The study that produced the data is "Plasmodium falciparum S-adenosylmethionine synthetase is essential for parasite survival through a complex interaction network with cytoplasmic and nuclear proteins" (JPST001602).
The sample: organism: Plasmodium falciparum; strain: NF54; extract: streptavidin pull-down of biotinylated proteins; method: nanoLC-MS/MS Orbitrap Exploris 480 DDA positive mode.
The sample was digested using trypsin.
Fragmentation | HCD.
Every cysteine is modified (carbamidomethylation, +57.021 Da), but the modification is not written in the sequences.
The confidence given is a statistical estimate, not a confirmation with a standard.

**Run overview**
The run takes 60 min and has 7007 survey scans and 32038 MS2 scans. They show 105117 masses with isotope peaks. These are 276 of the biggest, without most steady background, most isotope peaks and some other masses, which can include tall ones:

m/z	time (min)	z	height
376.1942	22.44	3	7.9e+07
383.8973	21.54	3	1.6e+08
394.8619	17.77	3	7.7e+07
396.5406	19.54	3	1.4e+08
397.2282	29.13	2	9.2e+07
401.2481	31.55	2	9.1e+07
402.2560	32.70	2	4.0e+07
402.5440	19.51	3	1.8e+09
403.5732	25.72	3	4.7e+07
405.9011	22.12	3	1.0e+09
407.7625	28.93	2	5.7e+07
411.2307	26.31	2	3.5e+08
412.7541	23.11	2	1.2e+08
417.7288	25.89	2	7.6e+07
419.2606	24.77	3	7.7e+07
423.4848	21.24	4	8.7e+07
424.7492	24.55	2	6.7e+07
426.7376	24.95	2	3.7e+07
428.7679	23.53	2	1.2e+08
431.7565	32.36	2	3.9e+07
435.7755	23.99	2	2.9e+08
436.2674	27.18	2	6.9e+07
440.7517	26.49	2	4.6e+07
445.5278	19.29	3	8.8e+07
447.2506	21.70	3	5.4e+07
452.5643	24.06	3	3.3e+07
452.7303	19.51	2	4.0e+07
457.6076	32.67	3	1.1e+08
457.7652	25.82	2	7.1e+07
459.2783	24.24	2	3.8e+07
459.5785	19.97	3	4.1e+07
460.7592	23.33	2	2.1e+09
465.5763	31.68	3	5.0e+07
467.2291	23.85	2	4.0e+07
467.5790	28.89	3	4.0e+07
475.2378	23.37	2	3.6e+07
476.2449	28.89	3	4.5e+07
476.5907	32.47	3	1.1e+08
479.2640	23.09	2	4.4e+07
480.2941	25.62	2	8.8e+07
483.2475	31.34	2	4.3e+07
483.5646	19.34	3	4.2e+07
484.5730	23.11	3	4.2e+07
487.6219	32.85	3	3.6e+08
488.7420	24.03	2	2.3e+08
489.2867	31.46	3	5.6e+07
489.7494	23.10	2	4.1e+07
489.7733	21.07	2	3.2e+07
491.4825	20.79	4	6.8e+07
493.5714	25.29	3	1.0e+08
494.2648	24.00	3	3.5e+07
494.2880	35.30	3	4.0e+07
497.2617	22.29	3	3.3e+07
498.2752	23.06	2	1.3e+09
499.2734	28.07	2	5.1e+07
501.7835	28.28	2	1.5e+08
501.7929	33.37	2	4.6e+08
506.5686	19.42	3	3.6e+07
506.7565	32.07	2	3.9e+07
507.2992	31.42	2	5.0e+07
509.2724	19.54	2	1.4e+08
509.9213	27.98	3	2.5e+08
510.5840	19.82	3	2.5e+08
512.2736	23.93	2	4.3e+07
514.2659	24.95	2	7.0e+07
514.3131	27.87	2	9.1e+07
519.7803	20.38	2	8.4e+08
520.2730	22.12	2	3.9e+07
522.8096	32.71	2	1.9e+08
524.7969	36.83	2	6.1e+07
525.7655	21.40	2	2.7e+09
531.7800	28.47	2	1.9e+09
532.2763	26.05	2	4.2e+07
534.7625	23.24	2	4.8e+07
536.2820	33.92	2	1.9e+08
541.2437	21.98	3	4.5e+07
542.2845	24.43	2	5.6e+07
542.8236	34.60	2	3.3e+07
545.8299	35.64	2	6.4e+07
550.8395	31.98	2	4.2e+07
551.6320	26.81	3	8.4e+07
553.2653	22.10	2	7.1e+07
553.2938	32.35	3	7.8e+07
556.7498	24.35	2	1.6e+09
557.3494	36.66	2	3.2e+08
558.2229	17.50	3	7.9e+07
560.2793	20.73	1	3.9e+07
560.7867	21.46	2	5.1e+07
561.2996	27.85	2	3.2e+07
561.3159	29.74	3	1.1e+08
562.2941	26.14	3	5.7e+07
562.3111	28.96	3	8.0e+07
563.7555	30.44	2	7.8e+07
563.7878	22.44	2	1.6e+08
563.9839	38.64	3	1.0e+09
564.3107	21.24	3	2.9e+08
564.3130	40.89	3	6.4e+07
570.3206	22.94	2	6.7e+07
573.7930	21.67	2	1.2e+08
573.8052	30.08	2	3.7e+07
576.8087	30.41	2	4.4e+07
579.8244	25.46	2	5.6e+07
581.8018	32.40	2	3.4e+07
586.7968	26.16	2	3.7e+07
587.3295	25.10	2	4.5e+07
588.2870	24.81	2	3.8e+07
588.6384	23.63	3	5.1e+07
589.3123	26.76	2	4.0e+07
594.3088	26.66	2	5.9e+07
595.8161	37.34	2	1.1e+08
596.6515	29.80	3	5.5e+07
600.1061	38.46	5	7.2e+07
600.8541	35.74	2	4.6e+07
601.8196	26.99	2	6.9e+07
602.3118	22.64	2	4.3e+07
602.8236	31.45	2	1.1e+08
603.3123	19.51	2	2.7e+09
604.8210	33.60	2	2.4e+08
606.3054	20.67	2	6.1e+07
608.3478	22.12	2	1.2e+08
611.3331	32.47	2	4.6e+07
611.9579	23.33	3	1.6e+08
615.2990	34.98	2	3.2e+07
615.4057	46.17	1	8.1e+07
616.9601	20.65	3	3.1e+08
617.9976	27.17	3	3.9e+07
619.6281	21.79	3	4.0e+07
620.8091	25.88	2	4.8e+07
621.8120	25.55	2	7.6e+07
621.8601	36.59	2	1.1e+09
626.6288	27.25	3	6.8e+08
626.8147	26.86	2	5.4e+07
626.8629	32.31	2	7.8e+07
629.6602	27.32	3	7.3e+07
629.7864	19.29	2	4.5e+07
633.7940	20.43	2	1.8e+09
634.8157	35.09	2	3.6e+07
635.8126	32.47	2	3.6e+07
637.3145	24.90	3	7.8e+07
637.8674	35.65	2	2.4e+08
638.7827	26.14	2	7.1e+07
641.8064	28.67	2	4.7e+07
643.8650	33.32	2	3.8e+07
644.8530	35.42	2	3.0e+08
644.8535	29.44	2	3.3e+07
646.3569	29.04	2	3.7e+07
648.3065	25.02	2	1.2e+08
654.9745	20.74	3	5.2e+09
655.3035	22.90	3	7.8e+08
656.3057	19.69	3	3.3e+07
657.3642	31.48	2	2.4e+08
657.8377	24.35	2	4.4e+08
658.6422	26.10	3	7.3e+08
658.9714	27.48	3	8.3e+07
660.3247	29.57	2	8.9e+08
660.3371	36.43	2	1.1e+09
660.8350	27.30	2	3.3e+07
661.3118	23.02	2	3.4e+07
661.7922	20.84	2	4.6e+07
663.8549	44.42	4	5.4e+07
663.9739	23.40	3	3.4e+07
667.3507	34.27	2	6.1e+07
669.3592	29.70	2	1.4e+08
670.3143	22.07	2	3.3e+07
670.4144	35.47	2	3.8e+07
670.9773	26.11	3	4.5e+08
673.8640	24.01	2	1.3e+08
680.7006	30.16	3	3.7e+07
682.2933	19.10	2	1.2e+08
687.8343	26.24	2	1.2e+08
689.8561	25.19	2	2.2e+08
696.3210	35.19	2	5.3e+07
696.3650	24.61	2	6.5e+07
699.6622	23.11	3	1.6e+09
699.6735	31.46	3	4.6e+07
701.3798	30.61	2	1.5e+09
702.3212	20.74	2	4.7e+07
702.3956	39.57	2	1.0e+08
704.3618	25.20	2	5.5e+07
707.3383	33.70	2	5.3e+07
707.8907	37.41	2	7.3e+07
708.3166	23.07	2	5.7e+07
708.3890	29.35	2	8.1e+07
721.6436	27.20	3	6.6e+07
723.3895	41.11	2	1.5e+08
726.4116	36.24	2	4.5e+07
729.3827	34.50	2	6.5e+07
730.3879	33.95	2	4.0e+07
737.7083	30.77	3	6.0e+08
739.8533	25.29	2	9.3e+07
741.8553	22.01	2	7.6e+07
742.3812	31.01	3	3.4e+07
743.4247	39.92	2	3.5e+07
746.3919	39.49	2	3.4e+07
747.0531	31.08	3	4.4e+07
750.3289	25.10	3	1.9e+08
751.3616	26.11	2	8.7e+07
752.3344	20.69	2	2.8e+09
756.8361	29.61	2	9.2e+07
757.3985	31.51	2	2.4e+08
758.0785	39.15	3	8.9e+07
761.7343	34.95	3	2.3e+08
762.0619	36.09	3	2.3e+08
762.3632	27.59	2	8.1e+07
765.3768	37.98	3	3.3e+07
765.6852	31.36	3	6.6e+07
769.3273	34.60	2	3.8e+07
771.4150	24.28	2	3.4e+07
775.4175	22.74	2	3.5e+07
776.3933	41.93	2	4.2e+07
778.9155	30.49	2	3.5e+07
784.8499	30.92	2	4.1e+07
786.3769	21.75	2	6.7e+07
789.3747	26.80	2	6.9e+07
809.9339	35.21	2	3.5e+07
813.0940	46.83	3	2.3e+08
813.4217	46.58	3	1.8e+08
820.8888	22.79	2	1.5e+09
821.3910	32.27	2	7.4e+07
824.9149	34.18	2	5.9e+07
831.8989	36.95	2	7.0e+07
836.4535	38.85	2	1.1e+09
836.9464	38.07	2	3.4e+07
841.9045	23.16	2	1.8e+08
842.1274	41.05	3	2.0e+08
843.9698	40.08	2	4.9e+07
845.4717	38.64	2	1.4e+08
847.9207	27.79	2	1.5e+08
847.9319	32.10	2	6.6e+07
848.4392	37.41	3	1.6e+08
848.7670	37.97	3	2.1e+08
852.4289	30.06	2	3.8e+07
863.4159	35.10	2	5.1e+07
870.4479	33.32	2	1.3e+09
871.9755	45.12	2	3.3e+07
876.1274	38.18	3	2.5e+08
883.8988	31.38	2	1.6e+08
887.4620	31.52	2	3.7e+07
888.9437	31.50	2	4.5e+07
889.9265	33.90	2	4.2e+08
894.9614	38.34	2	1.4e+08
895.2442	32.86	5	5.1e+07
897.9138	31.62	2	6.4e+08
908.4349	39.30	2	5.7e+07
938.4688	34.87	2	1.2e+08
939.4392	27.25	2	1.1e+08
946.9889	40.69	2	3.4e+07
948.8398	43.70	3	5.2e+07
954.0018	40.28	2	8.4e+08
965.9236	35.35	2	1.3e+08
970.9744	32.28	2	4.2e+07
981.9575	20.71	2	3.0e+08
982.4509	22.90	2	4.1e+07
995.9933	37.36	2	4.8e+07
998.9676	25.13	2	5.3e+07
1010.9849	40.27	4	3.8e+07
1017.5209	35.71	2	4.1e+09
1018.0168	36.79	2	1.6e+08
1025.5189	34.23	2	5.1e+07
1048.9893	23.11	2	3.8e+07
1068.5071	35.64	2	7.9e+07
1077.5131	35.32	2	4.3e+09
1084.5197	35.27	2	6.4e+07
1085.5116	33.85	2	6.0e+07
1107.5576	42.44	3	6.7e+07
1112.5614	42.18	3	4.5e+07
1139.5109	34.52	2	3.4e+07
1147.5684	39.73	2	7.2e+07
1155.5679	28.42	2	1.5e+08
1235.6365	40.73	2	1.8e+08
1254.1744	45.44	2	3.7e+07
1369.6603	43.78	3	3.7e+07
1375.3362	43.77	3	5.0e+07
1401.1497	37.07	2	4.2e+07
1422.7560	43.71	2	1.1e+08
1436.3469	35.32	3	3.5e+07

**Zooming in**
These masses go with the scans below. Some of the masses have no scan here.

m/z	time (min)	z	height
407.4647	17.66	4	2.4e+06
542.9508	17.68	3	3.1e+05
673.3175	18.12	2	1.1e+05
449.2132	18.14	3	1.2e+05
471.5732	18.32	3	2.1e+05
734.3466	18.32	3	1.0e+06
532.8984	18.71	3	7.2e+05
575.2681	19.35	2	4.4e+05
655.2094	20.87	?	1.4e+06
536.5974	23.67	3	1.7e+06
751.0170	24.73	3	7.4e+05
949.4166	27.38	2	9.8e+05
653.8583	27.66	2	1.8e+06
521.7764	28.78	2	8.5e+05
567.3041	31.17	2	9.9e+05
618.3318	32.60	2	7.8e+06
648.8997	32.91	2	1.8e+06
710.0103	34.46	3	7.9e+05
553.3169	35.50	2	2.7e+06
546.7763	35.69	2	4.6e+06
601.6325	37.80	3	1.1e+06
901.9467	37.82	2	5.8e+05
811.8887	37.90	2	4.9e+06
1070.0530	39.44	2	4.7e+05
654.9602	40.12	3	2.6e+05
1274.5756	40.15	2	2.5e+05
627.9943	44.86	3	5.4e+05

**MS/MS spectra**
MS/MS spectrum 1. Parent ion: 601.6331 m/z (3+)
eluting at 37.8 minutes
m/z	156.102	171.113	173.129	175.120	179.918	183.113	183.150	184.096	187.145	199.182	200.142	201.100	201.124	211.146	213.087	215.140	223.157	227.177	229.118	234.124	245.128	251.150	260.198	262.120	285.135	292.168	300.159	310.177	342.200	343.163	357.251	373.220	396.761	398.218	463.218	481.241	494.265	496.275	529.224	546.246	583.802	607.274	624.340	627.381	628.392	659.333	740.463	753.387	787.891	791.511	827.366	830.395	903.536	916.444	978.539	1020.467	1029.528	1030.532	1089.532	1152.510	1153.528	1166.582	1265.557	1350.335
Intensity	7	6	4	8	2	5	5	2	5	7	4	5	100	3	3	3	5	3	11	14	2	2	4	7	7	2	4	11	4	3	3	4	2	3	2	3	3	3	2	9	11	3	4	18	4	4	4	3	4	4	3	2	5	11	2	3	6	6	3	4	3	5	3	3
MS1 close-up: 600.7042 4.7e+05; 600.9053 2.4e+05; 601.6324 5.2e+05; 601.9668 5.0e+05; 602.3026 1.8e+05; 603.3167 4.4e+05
Marked peaks: 310.177 y2 | 624.340 y5 | 753.387 y6 | 916.444 y7 | 1029.528 y8 | 1166.582 y9 | 583.802 y9^2 | 787.891 y12^2 | 229.118 b2 | 343.163 b3 | 292.168 y2-18 | 201.124 a2 | 223.157 internal-HI-28 | 234.124 internal-NF-28 | 251.150 internal-HI | 262.120 internal-NF | 285.135 internal-FH | 398.218 internal-FHI | 546.246 internal-NFFH | 1030.532 y8 M+1
Proposed peptide: DINFFHIYESNIYK (99%)

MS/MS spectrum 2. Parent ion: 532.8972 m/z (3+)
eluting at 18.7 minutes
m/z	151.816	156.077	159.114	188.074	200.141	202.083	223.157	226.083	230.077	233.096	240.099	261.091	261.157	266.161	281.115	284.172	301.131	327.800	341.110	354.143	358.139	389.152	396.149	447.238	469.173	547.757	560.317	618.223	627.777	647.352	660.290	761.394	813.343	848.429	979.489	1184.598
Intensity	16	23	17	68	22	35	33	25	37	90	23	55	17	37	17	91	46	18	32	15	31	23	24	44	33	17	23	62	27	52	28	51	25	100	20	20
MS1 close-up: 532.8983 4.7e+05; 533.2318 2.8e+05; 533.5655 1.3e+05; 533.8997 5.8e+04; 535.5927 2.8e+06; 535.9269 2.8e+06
Marked peaks: 284.172 y2 | 447.238 y3 | 560.317 y4 | 647.352 y5 | 761.394 y6 | 848.429 y7 | 547.757 y9^2 | 261.091 b2 | 389.152 b3 | 618.223 b5 | 266.161 y2-18 | 660.290 y11-17^2 | 233.096 a2 | 202.083 internal-SN | 230.077 internal-ND | 301.131 internal-YH | 358.139 internal-QND
Proposed peptide: MEQNDMSNSLYHK (99%)

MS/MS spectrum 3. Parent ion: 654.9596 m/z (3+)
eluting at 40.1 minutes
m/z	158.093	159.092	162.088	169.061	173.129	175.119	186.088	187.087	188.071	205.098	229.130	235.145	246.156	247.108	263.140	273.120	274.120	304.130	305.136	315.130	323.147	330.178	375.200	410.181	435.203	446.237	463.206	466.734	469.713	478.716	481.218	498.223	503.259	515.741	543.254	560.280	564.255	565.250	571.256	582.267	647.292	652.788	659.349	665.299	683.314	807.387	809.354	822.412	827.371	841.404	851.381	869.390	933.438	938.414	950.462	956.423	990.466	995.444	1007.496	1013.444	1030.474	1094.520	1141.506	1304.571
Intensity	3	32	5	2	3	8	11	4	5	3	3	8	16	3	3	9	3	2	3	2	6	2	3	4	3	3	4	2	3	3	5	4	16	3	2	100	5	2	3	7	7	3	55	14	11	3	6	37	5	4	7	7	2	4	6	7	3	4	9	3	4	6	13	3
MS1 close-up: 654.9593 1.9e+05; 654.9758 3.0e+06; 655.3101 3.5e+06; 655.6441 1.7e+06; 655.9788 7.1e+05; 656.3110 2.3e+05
Marked peaks: none
Proposed peptide: unidentified
A peptide near this m/z would explain some peaks: NAHSATTWSGQYVGGAEAR [z=3] - 175.119 y1 | 186.088 b2 | 246.156 y2 | 323.147 b3 | 375.200 y3 | 410.181 b4 | 446.237 y4 | 481.218 b5 | 503.259 y5 | 560.280 y6 | 582.267 b6 | 659.349 y7 | 683.314 b7 | 822.412 y8 | 869.390 b8 | 956.423 b9 | 1007.496 y10 | 1013.444 b10 | 1094.520 y11 | 1141.506 b11 | 1304.571 b12

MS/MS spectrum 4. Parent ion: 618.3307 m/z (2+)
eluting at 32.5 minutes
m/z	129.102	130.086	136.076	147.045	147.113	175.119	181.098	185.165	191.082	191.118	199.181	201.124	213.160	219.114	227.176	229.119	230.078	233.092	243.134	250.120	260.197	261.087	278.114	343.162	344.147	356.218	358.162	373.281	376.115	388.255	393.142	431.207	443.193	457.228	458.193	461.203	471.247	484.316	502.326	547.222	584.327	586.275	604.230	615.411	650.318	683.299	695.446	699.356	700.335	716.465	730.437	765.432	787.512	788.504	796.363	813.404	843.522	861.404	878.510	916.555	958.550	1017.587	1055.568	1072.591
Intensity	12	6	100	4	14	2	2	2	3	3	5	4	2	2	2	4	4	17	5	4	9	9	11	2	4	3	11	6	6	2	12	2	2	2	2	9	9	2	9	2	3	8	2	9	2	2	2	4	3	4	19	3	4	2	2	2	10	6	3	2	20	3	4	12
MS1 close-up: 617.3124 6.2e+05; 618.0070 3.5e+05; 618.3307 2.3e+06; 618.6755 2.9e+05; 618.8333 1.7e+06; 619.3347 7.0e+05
Marked peaks: 147.113 y1 | 260.197 y2 | 373.281 y3 | 502.326 y4 | 615.411 y5 | 730.437 y6 | 843.522 y7 | 958.550 y8 | 1072.591 y9 | 278.114 b2 | 393.142 b3 | 129.102 y1-18 | 130.086 y1-17 | 484.316 y4-18 | 1055.568 y9-17 | 261.087 b2-17 | 376.115 b3-17 | 604.230 b5-17 | 250.120 a2 | 199.181 internal-II-28 | 201.124 internal-DL-28 | 227.176 internal-II | 229.119 internal-DL | 230.078 internal-ND | 243.134 internal-IE | 343.162 internal-NDL | 344.147 internal-DLD | 356.218 internal-IEI | 358.162 internal-DIE | 457.228 internal-DLDI | 458.193 internal-NDLD | 471.247 internal-LDIE | 136.076 immonium Y
Proposed peptide: YNDLDIEIIK (99%)

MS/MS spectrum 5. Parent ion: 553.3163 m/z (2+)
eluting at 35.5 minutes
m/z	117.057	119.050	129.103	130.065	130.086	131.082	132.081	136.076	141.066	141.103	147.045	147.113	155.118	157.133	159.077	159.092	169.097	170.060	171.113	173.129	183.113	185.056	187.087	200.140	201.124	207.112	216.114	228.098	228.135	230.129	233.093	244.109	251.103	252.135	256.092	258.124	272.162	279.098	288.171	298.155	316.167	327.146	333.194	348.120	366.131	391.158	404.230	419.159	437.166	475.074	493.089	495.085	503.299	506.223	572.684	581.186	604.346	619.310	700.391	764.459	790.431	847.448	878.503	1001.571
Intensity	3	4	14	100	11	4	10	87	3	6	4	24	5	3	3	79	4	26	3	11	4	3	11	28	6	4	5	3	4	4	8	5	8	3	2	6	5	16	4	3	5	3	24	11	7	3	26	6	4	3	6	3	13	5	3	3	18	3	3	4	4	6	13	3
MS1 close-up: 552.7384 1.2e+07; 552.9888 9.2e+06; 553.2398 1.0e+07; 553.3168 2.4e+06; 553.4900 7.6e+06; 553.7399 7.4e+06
Marked peaks: 147.113 y1 | 764.459 y6 | 878.503 y7 | 228.135 b2 | 129.103 y1-18 | 130.086 y1-17 | 200.140 a2 | 506.223 internal-NYLD | 136.076 immonium Y
Proposed peptide: NINYLDLIK (90%)

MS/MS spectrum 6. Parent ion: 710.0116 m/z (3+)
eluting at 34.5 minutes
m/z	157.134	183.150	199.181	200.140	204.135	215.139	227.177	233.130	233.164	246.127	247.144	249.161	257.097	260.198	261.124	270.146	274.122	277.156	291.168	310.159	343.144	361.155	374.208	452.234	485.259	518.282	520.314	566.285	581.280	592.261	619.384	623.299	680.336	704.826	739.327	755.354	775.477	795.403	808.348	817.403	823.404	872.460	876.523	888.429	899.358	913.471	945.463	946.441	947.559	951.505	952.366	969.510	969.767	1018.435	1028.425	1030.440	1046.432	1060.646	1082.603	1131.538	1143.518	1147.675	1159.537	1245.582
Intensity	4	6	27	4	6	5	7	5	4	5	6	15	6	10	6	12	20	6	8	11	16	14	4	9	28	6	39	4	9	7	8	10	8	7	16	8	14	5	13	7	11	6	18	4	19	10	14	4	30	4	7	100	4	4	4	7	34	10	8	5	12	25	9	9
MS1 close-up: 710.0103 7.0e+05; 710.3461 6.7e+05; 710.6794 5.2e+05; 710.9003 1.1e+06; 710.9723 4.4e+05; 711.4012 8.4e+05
Marked peaks: 260.198 y2 | 518.282 y4 | 872.460 y5 | 969.510 y6 | 485.259 y6^2 | 1082.603 y7 | 592.261 b6 | 739.327 b7 | 899.358 b8 | 1046.432 b9 | 951.505 y6-18 | 1028.425 b9-18 | 1018.435 a9 | 581.280 internal-PK[Biotin]E | 823.404 internal-PK[Biotin]EEL
Proposed peptide: KSSDSSFCFLPK[Biotin]EELK (90%)

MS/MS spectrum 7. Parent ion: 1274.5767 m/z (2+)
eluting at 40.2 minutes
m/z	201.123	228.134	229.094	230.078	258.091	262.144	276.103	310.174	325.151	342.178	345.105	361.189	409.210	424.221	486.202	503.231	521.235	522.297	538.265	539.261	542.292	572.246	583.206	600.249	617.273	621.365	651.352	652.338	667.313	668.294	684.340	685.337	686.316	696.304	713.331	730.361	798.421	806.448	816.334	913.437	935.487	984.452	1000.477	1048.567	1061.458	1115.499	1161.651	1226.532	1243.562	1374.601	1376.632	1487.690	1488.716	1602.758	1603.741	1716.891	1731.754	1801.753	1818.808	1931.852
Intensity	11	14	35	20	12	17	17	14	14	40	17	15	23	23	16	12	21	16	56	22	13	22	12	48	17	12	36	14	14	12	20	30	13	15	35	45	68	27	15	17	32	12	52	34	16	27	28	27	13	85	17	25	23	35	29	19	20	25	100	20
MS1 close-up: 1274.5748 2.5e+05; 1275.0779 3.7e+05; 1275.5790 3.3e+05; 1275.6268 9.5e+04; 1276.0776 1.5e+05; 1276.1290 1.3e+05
Marked peaks: 310.174 y2 | 424.221 y3 | 538.265 y4 | 651.352 y5 | 798.421 y6 | 913.437 y7 | 1000.477 y8 | 1115.499 y9 | 1243.562 y10 | 1374.601 y11 | 1487.690 y12 | 1731.754 y14 | 1818.808 y15 | 1931.852 y16 | 276.103 b3 | 503.231 b5 | 617.273 b6 | 730.361 b7 | 1061.458 b10 | 521.235 y4-17 | 1226.532 y10-17 | 1801.753 y15-17 | 258.091 b3-18 | 486.202 b5-17 | 600.249 b6-17 | 713.331 b7-17 | 201.123 internal-SI | 228.134 internal-IN | 229.094 internal-NN | 342.178 internal-INN
Proposed peptide: MGSINNISEDIMQDSDFLNNYK (99%)

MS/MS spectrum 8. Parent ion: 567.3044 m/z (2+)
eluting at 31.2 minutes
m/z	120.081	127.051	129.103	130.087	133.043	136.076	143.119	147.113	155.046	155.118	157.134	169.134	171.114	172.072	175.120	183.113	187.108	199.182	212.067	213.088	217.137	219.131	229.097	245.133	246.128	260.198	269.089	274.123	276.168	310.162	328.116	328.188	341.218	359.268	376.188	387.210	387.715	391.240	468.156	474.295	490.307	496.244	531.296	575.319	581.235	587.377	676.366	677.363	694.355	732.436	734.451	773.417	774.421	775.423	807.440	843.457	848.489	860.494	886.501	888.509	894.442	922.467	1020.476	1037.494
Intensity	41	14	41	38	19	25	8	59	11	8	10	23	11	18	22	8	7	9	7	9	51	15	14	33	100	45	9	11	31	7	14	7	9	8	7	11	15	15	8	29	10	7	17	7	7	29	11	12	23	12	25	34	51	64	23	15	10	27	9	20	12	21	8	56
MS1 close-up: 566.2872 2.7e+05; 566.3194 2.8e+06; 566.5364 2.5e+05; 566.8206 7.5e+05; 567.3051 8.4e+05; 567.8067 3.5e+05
Marked peaks: 147.113 y1 | 260.198 y2 | 359.268 y3 | 474.295 y4 | 587.377 y5 | 734.451 y6 | 848.489 y7 | 172.072 b2 | 129.103 y1-18 | 130.087 y1-17 | 155.046 b2-17 | 269.089 b3-17 | 328.188 internal-IDV | 376.188 internal-FID | 120.081 immonium F
Proposed peptide: GNNNFIDVLK (99%)
Another precursor seems to contribute: IMLPTAIDTR [z=2] - 175.120 y1 | 245.133 b2 | 276.168 y2 | 575.319 y5 | 676.366 y6 | 773.417 y7 | 886.501 y8

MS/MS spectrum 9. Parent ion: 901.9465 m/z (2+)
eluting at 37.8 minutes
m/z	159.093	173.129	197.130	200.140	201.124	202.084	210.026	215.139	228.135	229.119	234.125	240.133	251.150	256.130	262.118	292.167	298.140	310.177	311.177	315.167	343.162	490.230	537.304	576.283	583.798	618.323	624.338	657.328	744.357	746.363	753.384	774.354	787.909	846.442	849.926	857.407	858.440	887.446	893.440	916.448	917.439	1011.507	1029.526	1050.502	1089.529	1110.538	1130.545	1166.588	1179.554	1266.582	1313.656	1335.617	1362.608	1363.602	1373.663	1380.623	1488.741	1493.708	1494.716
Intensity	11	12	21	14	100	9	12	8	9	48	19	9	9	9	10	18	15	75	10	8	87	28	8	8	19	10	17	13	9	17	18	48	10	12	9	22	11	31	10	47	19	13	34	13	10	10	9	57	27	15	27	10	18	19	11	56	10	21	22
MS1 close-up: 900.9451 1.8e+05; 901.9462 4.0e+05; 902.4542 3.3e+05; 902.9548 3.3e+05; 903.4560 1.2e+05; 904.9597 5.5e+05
Same neutral mass as scan 1, in a different charge state and at about the same time. Shared peaks include that scan's b3, y2, y5, y6, y7, y8, y9 and y9^2.
Marked peaks: 310.177 y2 | 537.304 y4 | 624.338 y5 | 753.384 y6 | 916.448 y7 | 1029.526 y8 | 1166.588 y9 | 583.798 y9^2 | 1313.656 y10 | 657.328 y10^2 | 229.119 b2 | 343.162 b3 | 490.230 b4 | 774.354 b6 | 887.446 b7 | 1050.502 b8 | 1179.554 b9 | 1266.582 b10 | 1380.623 b11 | 1493.708 b12 | 292.167 y2-18 | 1011.507 y8-18 | 1362.608 b11-18 | 1363.602 b11-17 | 201.124 a2 | 315.167 a3 | 746.363 a6 | 893.440 parent-17^2 | 200.140 internal-IN-28 | 202.084 internal-SN | 228.135 internal-IN | 234.125 internal-NF-28 | 251.150 internal-HI | 262.118 internal-NF | 1494.716 b12 M+1
Proposed peptide: DINFFHIYESNIYK (99%)

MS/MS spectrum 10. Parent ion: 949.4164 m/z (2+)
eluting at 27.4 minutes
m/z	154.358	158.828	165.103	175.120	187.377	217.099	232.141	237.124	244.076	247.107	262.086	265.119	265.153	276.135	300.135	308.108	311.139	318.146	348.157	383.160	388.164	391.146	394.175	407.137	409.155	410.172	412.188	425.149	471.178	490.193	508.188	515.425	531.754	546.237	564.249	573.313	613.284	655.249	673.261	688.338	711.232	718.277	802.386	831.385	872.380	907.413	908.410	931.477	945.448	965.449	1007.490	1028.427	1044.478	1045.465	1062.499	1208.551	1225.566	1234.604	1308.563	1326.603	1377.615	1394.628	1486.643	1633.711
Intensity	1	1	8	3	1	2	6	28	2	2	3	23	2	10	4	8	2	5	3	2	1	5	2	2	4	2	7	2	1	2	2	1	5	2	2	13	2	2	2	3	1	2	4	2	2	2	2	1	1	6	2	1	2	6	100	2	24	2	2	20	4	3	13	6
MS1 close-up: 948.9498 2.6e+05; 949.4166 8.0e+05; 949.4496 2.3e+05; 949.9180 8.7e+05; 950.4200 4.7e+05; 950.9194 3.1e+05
Marked peaks: 175.120 y1 | 232.141 y2 | 573.313 y5 | 688.338 y6 | 802.386 y7 | 965.449 y8 | 1062.499 y9 | 531.754 y9^2 | 1225.566 y10 | 613.284 y10^2 | 1326.603 y11 | 1486.643 y12 | 1633.711 y13 | 265.119 b2 | 412.188 b3 | 673.261 b5 | 1044.478 y9-18 | 1045.465 y9-17 | 247.107 b2-18 | 394.175 b3-18 | 655.249 b5-18 | 237.124 a2 | 244.076 internal-CT-18 | 262.086 internal-CT | 308.108 internal-FC | 311.139 internal-YF | 391.146 internal-FCT-18 | 407.137 internal-CTY-18 | 409.155 internal-FCT | 425.149 internal-CTY | 490.193 internal-PYND | 718.277 internal-PYNDNN
Proposed peptide: TYFCTYPYNDNNIGR (99%)

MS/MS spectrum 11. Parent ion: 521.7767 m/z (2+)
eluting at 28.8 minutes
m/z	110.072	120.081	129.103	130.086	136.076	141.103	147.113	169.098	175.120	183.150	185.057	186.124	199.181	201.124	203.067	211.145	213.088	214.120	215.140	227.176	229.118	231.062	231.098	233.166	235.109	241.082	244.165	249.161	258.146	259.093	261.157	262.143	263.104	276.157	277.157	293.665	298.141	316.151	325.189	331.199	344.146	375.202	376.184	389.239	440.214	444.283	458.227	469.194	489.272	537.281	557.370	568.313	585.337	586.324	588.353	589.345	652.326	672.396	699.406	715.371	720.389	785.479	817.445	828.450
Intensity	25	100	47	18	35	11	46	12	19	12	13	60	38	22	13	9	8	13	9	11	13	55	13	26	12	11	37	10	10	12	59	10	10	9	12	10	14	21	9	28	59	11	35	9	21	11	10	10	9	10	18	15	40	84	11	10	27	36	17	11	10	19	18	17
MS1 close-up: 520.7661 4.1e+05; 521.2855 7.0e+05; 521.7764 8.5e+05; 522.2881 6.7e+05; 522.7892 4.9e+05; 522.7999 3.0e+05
Marked peaks: 147.113 y1 | 699.406 y5 | 231.062 b2 | 344.146 b3 | 129.103 y1-18 | 130.086 y1-17 | 203.067 a2 | 316.151 a3 | 136.076 immonium Y
Proposed peptide: DDIYYILK (25%); something else (75%)
Another precursor seems to contribute: EELDILSPK [z=2] - 244.165 y2 | 259.093 b2 | 331.199 y3 | 444.283 y4 | 557.370 y5 | 672.396 y6 | 785.479 y7

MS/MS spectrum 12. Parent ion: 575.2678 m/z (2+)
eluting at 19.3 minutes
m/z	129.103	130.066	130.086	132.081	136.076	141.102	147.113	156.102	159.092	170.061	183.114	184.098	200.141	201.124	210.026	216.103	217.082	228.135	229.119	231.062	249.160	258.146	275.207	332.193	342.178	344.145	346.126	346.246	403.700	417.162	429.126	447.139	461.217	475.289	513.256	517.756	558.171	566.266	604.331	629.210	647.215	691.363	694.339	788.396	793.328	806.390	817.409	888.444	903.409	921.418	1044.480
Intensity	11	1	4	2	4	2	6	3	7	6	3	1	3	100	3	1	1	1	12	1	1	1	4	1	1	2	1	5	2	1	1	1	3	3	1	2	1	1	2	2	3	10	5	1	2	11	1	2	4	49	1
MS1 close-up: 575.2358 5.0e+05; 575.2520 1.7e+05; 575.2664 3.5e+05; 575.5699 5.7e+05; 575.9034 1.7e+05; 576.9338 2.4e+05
Marked peaks: 147.113 y1 | 275.207 y2 | 346.246 y3 | 475.289 y4 | 604.331 y5 | 691.363 y6 | 806.390 y7 | 403.700 y7^2 | 921.418 y8 | 461.217 y8^2 | 517.756 y9^2 | 229.119 b2 | 344.145 b3 | 129.103 y1-18 | 130.086 y1-17 | 903.409 y8-18 | 201.124 a2 | 566.266 parent-18^2 | 200.141 internal-AK | 217.082 internal-SE | 231.062 internal-DD | 346.126 internal-SEE | 417.162 internal-SEEA | 447.139 internal-DDSE
Proposed peptide: DIDDSEEAKK (99%)

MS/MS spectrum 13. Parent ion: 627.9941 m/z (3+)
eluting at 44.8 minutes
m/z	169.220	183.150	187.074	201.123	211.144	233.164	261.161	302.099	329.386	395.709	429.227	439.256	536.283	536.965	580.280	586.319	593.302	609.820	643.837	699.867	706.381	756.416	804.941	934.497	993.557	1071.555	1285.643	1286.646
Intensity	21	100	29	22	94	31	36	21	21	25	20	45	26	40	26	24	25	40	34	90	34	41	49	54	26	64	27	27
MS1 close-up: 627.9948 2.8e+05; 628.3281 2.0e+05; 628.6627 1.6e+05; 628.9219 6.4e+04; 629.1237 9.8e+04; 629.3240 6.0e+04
Marked peaks: none
Proposed peptide: unidentified

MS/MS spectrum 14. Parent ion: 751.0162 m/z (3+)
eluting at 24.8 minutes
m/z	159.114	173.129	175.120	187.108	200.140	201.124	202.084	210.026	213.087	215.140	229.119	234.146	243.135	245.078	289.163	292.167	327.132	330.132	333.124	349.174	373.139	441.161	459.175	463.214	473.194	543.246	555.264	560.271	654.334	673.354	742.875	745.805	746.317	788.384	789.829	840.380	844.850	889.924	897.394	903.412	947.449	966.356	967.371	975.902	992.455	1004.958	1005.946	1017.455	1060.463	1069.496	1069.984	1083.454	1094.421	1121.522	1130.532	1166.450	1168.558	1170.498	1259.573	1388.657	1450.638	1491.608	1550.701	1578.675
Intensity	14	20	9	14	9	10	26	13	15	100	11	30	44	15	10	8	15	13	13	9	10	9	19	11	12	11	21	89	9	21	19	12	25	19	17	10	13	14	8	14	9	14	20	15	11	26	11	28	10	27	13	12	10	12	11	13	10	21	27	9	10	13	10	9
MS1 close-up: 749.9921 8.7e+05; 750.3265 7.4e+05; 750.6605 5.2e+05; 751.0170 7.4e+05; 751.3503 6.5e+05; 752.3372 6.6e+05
Marked peaks: 234.146 y2 | 349.174 y3 | 463.214 y4 | 560.271 y5 | 673.354 y6 | 788.384 y7 | 903.412 y8 | 1017.455 y9 | 1130.532 y10 | 1259.573 y11 | 840.380 y14^2 | 889.924 y15^2 | 947.449 y16^2 | 1004.958 y17^2 | 243.135 b2 | 473.194 b4 | 992.455 b8 | 1121.522 b9 | 1578.675 b13 | 789.829 b13^2 | 543.246 y5-17 | 1060.463 y18-18^2 | 215.140 a2 | 1550.701 a13 | 201.124 internal-VE-28 | 229.119 internal-VE | 245.078 internal-ED | 292.167 internal-YK | 327.132 internal-PND | 330.132 internal-DDV | 459.175 internal-EDDV
Proposed peptide: IEDDVEYKEINDDLPNDSK (99%)

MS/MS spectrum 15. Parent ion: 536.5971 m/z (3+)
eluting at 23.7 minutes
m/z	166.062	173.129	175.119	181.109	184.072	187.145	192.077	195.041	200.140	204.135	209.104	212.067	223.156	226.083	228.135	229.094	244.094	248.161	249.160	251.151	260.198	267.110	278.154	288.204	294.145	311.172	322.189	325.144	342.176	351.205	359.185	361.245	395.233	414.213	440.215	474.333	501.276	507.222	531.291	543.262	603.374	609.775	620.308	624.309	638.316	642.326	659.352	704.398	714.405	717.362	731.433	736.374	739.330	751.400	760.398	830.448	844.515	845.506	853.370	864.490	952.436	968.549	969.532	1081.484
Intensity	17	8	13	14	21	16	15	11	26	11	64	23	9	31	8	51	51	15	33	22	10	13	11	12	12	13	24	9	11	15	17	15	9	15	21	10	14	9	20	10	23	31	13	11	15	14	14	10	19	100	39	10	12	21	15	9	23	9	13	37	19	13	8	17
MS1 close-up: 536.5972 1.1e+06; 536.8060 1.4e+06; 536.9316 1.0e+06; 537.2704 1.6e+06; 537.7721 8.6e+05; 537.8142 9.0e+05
Marked peaks: 248.161 y2 | 395.233 y3 | 624.309 y5 | 739.330 y6 | 853.370 y7 | 952.436 y8 | 1081.484 y9 | 609.775 y10^2 | 249.160 a2
Proposed peptide: IYIHEVNDNDFTK (90%)
Another precursor seems to contribute: NNIQEITIK [z=2] - 229.094 b2 | 260.198 y2 | 342.176 b3 | 361.245 y3 | 474.333 y4 | 603.374 y5 | 731.433 y6 | 844.515 y7

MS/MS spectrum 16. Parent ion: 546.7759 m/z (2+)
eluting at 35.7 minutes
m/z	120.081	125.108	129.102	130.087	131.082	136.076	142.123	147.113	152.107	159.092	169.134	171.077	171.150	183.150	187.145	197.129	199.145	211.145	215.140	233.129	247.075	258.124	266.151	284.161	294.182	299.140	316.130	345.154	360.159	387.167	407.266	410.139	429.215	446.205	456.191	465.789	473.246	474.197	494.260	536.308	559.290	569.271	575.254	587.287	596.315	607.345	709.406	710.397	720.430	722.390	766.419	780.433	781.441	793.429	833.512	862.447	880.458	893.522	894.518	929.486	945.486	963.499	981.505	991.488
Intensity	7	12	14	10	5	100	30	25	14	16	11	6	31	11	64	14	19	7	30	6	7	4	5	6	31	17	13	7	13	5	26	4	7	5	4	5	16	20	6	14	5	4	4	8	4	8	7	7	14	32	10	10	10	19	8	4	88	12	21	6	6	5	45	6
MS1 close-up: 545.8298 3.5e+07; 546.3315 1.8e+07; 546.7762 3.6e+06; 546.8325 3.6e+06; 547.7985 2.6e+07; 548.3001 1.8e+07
Marked peaks: 147.113 y1 | 294.182 y2 | 407.266 y3 | 766.419 y6 | 929.486 y7 | 129.102 y1-18 | 130.087 y1-17 | 299.140 a2 | 360.159 internal-DML | 410.139 internal-YDM | 473.246 internal-DMLI | 120.081 immonium F | 136.076 immonium Y
Proposed peptide: YYDMLIFK (99%)

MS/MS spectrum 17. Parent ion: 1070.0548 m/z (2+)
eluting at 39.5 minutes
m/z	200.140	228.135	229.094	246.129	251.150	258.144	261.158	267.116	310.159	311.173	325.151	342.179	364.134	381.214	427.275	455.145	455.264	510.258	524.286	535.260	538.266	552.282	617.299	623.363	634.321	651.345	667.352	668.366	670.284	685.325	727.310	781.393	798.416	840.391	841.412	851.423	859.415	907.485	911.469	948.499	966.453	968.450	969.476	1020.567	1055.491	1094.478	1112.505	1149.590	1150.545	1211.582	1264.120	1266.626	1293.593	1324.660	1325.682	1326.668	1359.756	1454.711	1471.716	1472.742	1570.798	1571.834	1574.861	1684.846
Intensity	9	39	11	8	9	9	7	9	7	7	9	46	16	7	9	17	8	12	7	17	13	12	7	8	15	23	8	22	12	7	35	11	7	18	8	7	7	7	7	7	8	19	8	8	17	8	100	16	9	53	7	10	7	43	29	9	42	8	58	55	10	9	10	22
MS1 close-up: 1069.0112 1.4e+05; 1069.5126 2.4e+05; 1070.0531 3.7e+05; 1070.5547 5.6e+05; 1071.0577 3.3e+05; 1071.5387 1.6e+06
Marked peaks: 381.214 y3 | 510.258 y4 | 670.284 y5 | 727.310 y6 | 840.391 y7 | 968.450 y9 | 1055.491 y10 | 1112.505 y11 | 1211.582 y12 | 1324.660 y13 | 1471.716 y14 | 1570.798 y15 | 1684.846 y16 | 228.135 b2 | 342.179 b3 | 455.264 b4 | 668.366 b6 | 1094.478 y11-18 | 1454.711 y14-17 | 325.151 b3-17 | 552.282 b5-17 | 651.345 b6-17 | 798.416 b7-17 | 200.140 a2 | 229.094 internal-NN | 261.158 internal-FL
Proposed peptide: LNNLNVFLVGSGALGCEYAK (99%)

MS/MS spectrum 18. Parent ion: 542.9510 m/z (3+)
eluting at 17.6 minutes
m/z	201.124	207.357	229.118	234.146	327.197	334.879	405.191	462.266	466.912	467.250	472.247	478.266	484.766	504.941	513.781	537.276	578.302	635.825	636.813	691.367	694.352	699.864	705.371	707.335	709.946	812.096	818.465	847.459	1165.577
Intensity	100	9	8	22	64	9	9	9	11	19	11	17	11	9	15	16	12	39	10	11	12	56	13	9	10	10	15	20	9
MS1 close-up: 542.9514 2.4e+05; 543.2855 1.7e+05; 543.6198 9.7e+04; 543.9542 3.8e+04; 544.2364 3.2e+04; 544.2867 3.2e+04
Marked peaks: 234.146 y2 | 705.371 y6 | 818.465 y7 | 478.266 y8^2 | 513.781 y9^2 | 578.302 y10^2 | 635.825 y11^2 | 699.864 y12^2 | 466.912 y12^3 | 229.118 b2 | 472.247 b4 | 405.191 b7^2 | 1165.577 b10 | 201.124 a2 | 537.276 parent-17^3 | 467.250 y12^3 M+1
Proposed peptide: DIKDEAHIKDEVSK (99%)

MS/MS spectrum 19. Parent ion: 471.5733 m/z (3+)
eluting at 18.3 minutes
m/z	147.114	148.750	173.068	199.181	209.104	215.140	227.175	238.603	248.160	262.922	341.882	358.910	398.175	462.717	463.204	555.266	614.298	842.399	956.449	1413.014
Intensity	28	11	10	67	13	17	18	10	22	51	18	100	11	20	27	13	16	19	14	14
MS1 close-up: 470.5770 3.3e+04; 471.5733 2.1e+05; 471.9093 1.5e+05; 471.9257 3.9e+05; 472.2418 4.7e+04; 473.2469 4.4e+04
Marked peaks: 147.114 y1 | 248.160 y2 | 614.298 y5 | 842.399 y7 | 956.449 y8 | 227.175 b2 | 199.181 a2
Proposed peptide: LIETNDLNHDTK (95%)

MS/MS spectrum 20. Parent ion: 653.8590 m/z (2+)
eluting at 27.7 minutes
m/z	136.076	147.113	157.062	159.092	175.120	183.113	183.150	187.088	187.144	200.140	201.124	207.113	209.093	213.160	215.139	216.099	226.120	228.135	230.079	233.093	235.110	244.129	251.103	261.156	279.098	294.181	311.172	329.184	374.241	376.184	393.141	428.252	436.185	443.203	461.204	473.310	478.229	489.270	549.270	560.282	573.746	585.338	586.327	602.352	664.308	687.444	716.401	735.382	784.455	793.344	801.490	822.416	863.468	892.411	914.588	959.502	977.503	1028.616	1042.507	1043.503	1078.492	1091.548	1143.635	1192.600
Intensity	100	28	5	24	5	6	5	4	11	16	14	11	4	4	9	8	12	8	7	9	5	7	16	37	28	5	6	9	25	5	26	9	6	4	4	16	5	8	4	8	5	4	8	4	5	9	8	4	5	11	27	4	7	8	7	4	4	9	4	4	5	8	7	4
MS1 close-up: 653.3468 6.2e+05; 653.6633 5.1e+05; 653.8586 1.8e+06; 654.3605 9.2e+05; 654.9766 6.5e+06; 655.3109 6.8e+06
Marked peaks: 147.113 y1 | 261.156 y2 | 374.241 y3 | 473.310 y4 | 687.444 y6 | 801.490 y7 | 1028.616 y9 | 1143.635 y10 | 279.098 b2 | 393.141 b3 | 244.129 y2-17 | 784.455 y7-17 | 251.103 a2 | 187.144 internal-TI-28 | 200.140 internal-NI-28 | 213.160 internal-IV | 215.139 internal-TI | 216.099 internal-NT | 228.135 internal-NI | 230.079 internal-DN | 311.172 internal-INT-18 | 329.184 internal-INT | 428.252 internal-NTIV | 136.076 immonium Y
Proposed peptide: YDNINTIVLNK (99%)

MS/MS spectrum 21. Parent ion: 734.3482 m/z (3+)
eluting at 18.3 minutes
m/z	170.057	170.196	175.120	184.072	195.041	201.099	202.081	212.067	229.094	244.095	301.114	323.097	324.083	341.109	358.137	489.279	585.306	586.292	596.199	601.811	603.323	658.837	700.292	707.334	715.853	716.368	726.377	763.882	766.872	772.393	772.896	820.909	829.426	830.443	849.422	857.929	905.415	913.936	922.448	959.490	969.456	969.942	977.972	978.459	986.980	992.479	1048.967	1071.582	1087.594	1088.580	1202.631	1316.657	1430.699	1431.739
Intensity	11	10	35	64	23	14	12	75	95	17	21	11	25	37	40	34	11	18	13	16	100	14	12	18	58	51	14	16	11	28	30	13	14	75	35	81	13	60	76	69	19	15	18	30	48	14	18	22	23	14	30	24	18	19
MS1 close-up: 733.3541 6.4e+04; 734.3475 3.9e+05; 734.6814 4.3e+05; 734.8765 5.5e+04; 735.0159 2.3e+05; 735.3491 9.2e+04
Marked peaks: 175.120 y1 | 489.279 y4 | 603.323 y5 | 830.443 y7 | 959.490 y8 | 1087.594 y9 | 1202.631 y10 | 601.811 y10^2 | 1316.657 y11 | 658.837 y11^2 | 1430.699 y12 | 715.853 y12^2 | 772.393 y13^2 | 829.426 y14^2 | 857.929 y15^2 | 922.448 y16^2 | 986.980 y17^2 | 229.094 b2 | 358.137 b3 | 585.306 y5-18 | 586.292 y5-17 | 707.334 y12-17^2 | 763.882 y13-17^2 | 820.909 y14-17^2 | 849.422 y15-17^2 | 913.936 y16-17^2 | 977.972 y17-18^2 | 978.459 y17-17^2 | 212.067 b2-17 | 341.109 b3-17 | 201.099 a2 | 184.072 internal-NS-18 | 202.081 internal-NS | 244.095 internal-NE | 301.114 internal-EGN | 772.896 y13^2 M+1
Proposed peptide: NNEEGNLNNDKENINSNIR (99%)

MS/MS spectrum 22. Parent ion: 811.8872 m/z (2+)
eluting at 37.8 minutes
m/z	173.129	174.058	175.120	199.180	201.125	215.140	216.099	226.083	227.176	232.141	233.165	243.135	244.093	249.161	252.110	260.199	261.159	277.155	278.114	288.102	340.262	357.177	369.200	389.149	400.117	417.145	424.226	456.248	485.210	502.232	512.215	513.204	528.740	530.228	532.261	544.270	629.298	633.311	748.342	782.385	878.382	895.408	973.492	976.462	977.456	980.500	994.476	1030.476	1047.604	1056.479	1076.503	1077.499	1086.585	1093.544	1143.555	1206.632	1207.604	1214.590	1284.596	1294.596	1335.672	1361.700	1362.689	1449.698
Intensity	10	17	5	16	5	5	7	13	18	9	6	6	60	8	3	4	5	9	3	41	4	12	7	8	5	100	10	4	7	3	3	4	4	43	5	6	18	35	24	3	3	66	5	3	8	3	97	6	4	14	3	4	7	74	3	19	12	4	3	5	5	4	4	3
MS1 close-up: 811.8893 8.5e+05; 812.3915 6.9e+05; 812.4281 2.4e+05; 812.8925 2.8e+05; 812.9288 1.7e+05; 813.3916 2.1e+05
Marked peaks: 175.120 y1 | 232.141 y2 | 369.200 y3 | 532.261 y4 | 633.311 y5 | 748.342 y6 | 895.408 y7 | 994.476 y8 | 1093.544 y9 | 1206.632 y10 | 1335.672 y11 | 174.058 b1 | 288.102 b2 | 417.145 b3 | 530.228 b4 | 629.298 b5 | 878.382 y7-17 | 976.462 y8-18 | 977.456 y8-17 | 400.117 b3-17 | 512.215 b4-18 | 513.204 b4-17 | 389.149 a3 | 502.232 a4 | 215.140 internal-EL-28 | 216.099 internal-NE-28 | 226.083 internal-NE-18 | 243.135 internal-EL | 244.093 internal-NE | 357.177 internal-NEL | 456.248 internal-NELV
Proposed peptide: [Acetyl]-MNELVVFDTYHGR (99%)

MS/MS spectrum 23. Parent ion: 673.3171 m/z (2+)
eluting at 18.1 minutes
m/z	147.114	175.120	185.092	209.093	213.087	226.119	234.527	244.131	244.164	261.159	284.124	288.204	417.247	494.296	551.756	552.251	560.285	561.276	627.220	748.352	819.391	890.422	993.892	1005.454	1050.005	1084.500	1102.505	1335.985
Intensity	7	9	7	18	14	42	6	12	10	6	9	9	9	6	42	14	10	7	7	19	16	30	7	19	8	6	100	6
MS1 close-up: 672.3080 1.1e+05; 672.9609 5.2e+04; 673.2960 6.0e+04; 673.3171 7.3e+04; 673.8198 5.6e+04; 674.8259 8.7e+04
Marked peaks: 175.120 y1 | 288.204 y2 | 417.247 y3 | 748.352 y6 | 819.391 y7 | 890.422 y8 | 1005.454 y9 | 1102.505 y10 | 551.756 y10^2 | 244.131 b2 | 1084.500 y10-18 | 226.119 b2-18 | 185.092 internal-PD-28 | 213.087 internal-PD | 284.124 internal-PDA
Proposed peptide: DKPDAASEDELR (99%)

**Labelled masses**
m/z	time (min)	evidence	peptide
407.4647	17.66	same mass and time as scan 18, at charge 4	DIKDEAHIKDEVSK
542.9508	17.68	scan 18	DIKDEAHIKDEVSK
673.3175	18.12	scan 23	DKPDAASEDELR
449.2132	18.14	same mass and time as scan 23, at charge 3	DKPDAASEDELR
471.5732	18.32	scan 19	LIETNDLNHDTK
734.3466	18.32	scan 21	NNEEGNLNNDKENINSNIR
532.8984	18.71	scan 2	MEQNDMSNSLYHK
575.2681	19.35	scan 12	DIDDSEEAKK
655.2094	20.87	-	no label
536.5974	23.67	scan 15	IYIHEVNDNDFTK
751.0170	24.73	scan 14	IEDDVEYKEINDDLPNDSK
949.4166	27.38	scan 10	TYFCTYPYNDNNIGR
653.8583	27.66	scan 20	YDNINTIVLNK
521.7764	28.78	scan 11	DDIYYILK (only a guess)
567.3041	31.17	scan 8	GNNNFIDVLK
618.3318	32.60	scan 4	YNDLDIEIIK
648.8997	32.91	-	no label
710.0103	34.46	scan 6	KSSDSSFCFLPK[Biotin]EELK
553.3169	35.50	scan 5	NINYLDLIK
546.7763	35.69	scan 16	YYDMLIFK
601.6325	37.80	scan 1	DINFFHIYESNIYK
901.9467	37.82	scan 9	DINFFHIYESNIYK
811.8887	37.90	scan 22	[Acetyl]-MNELVVFDTYHGR
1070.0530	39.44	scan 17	LNNLNVFLVGSGALGCEYAK
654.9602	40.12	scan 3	no label
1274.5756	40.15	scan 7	MGSINNISEDIMQDSDFLNNYK
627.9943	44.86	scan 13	no label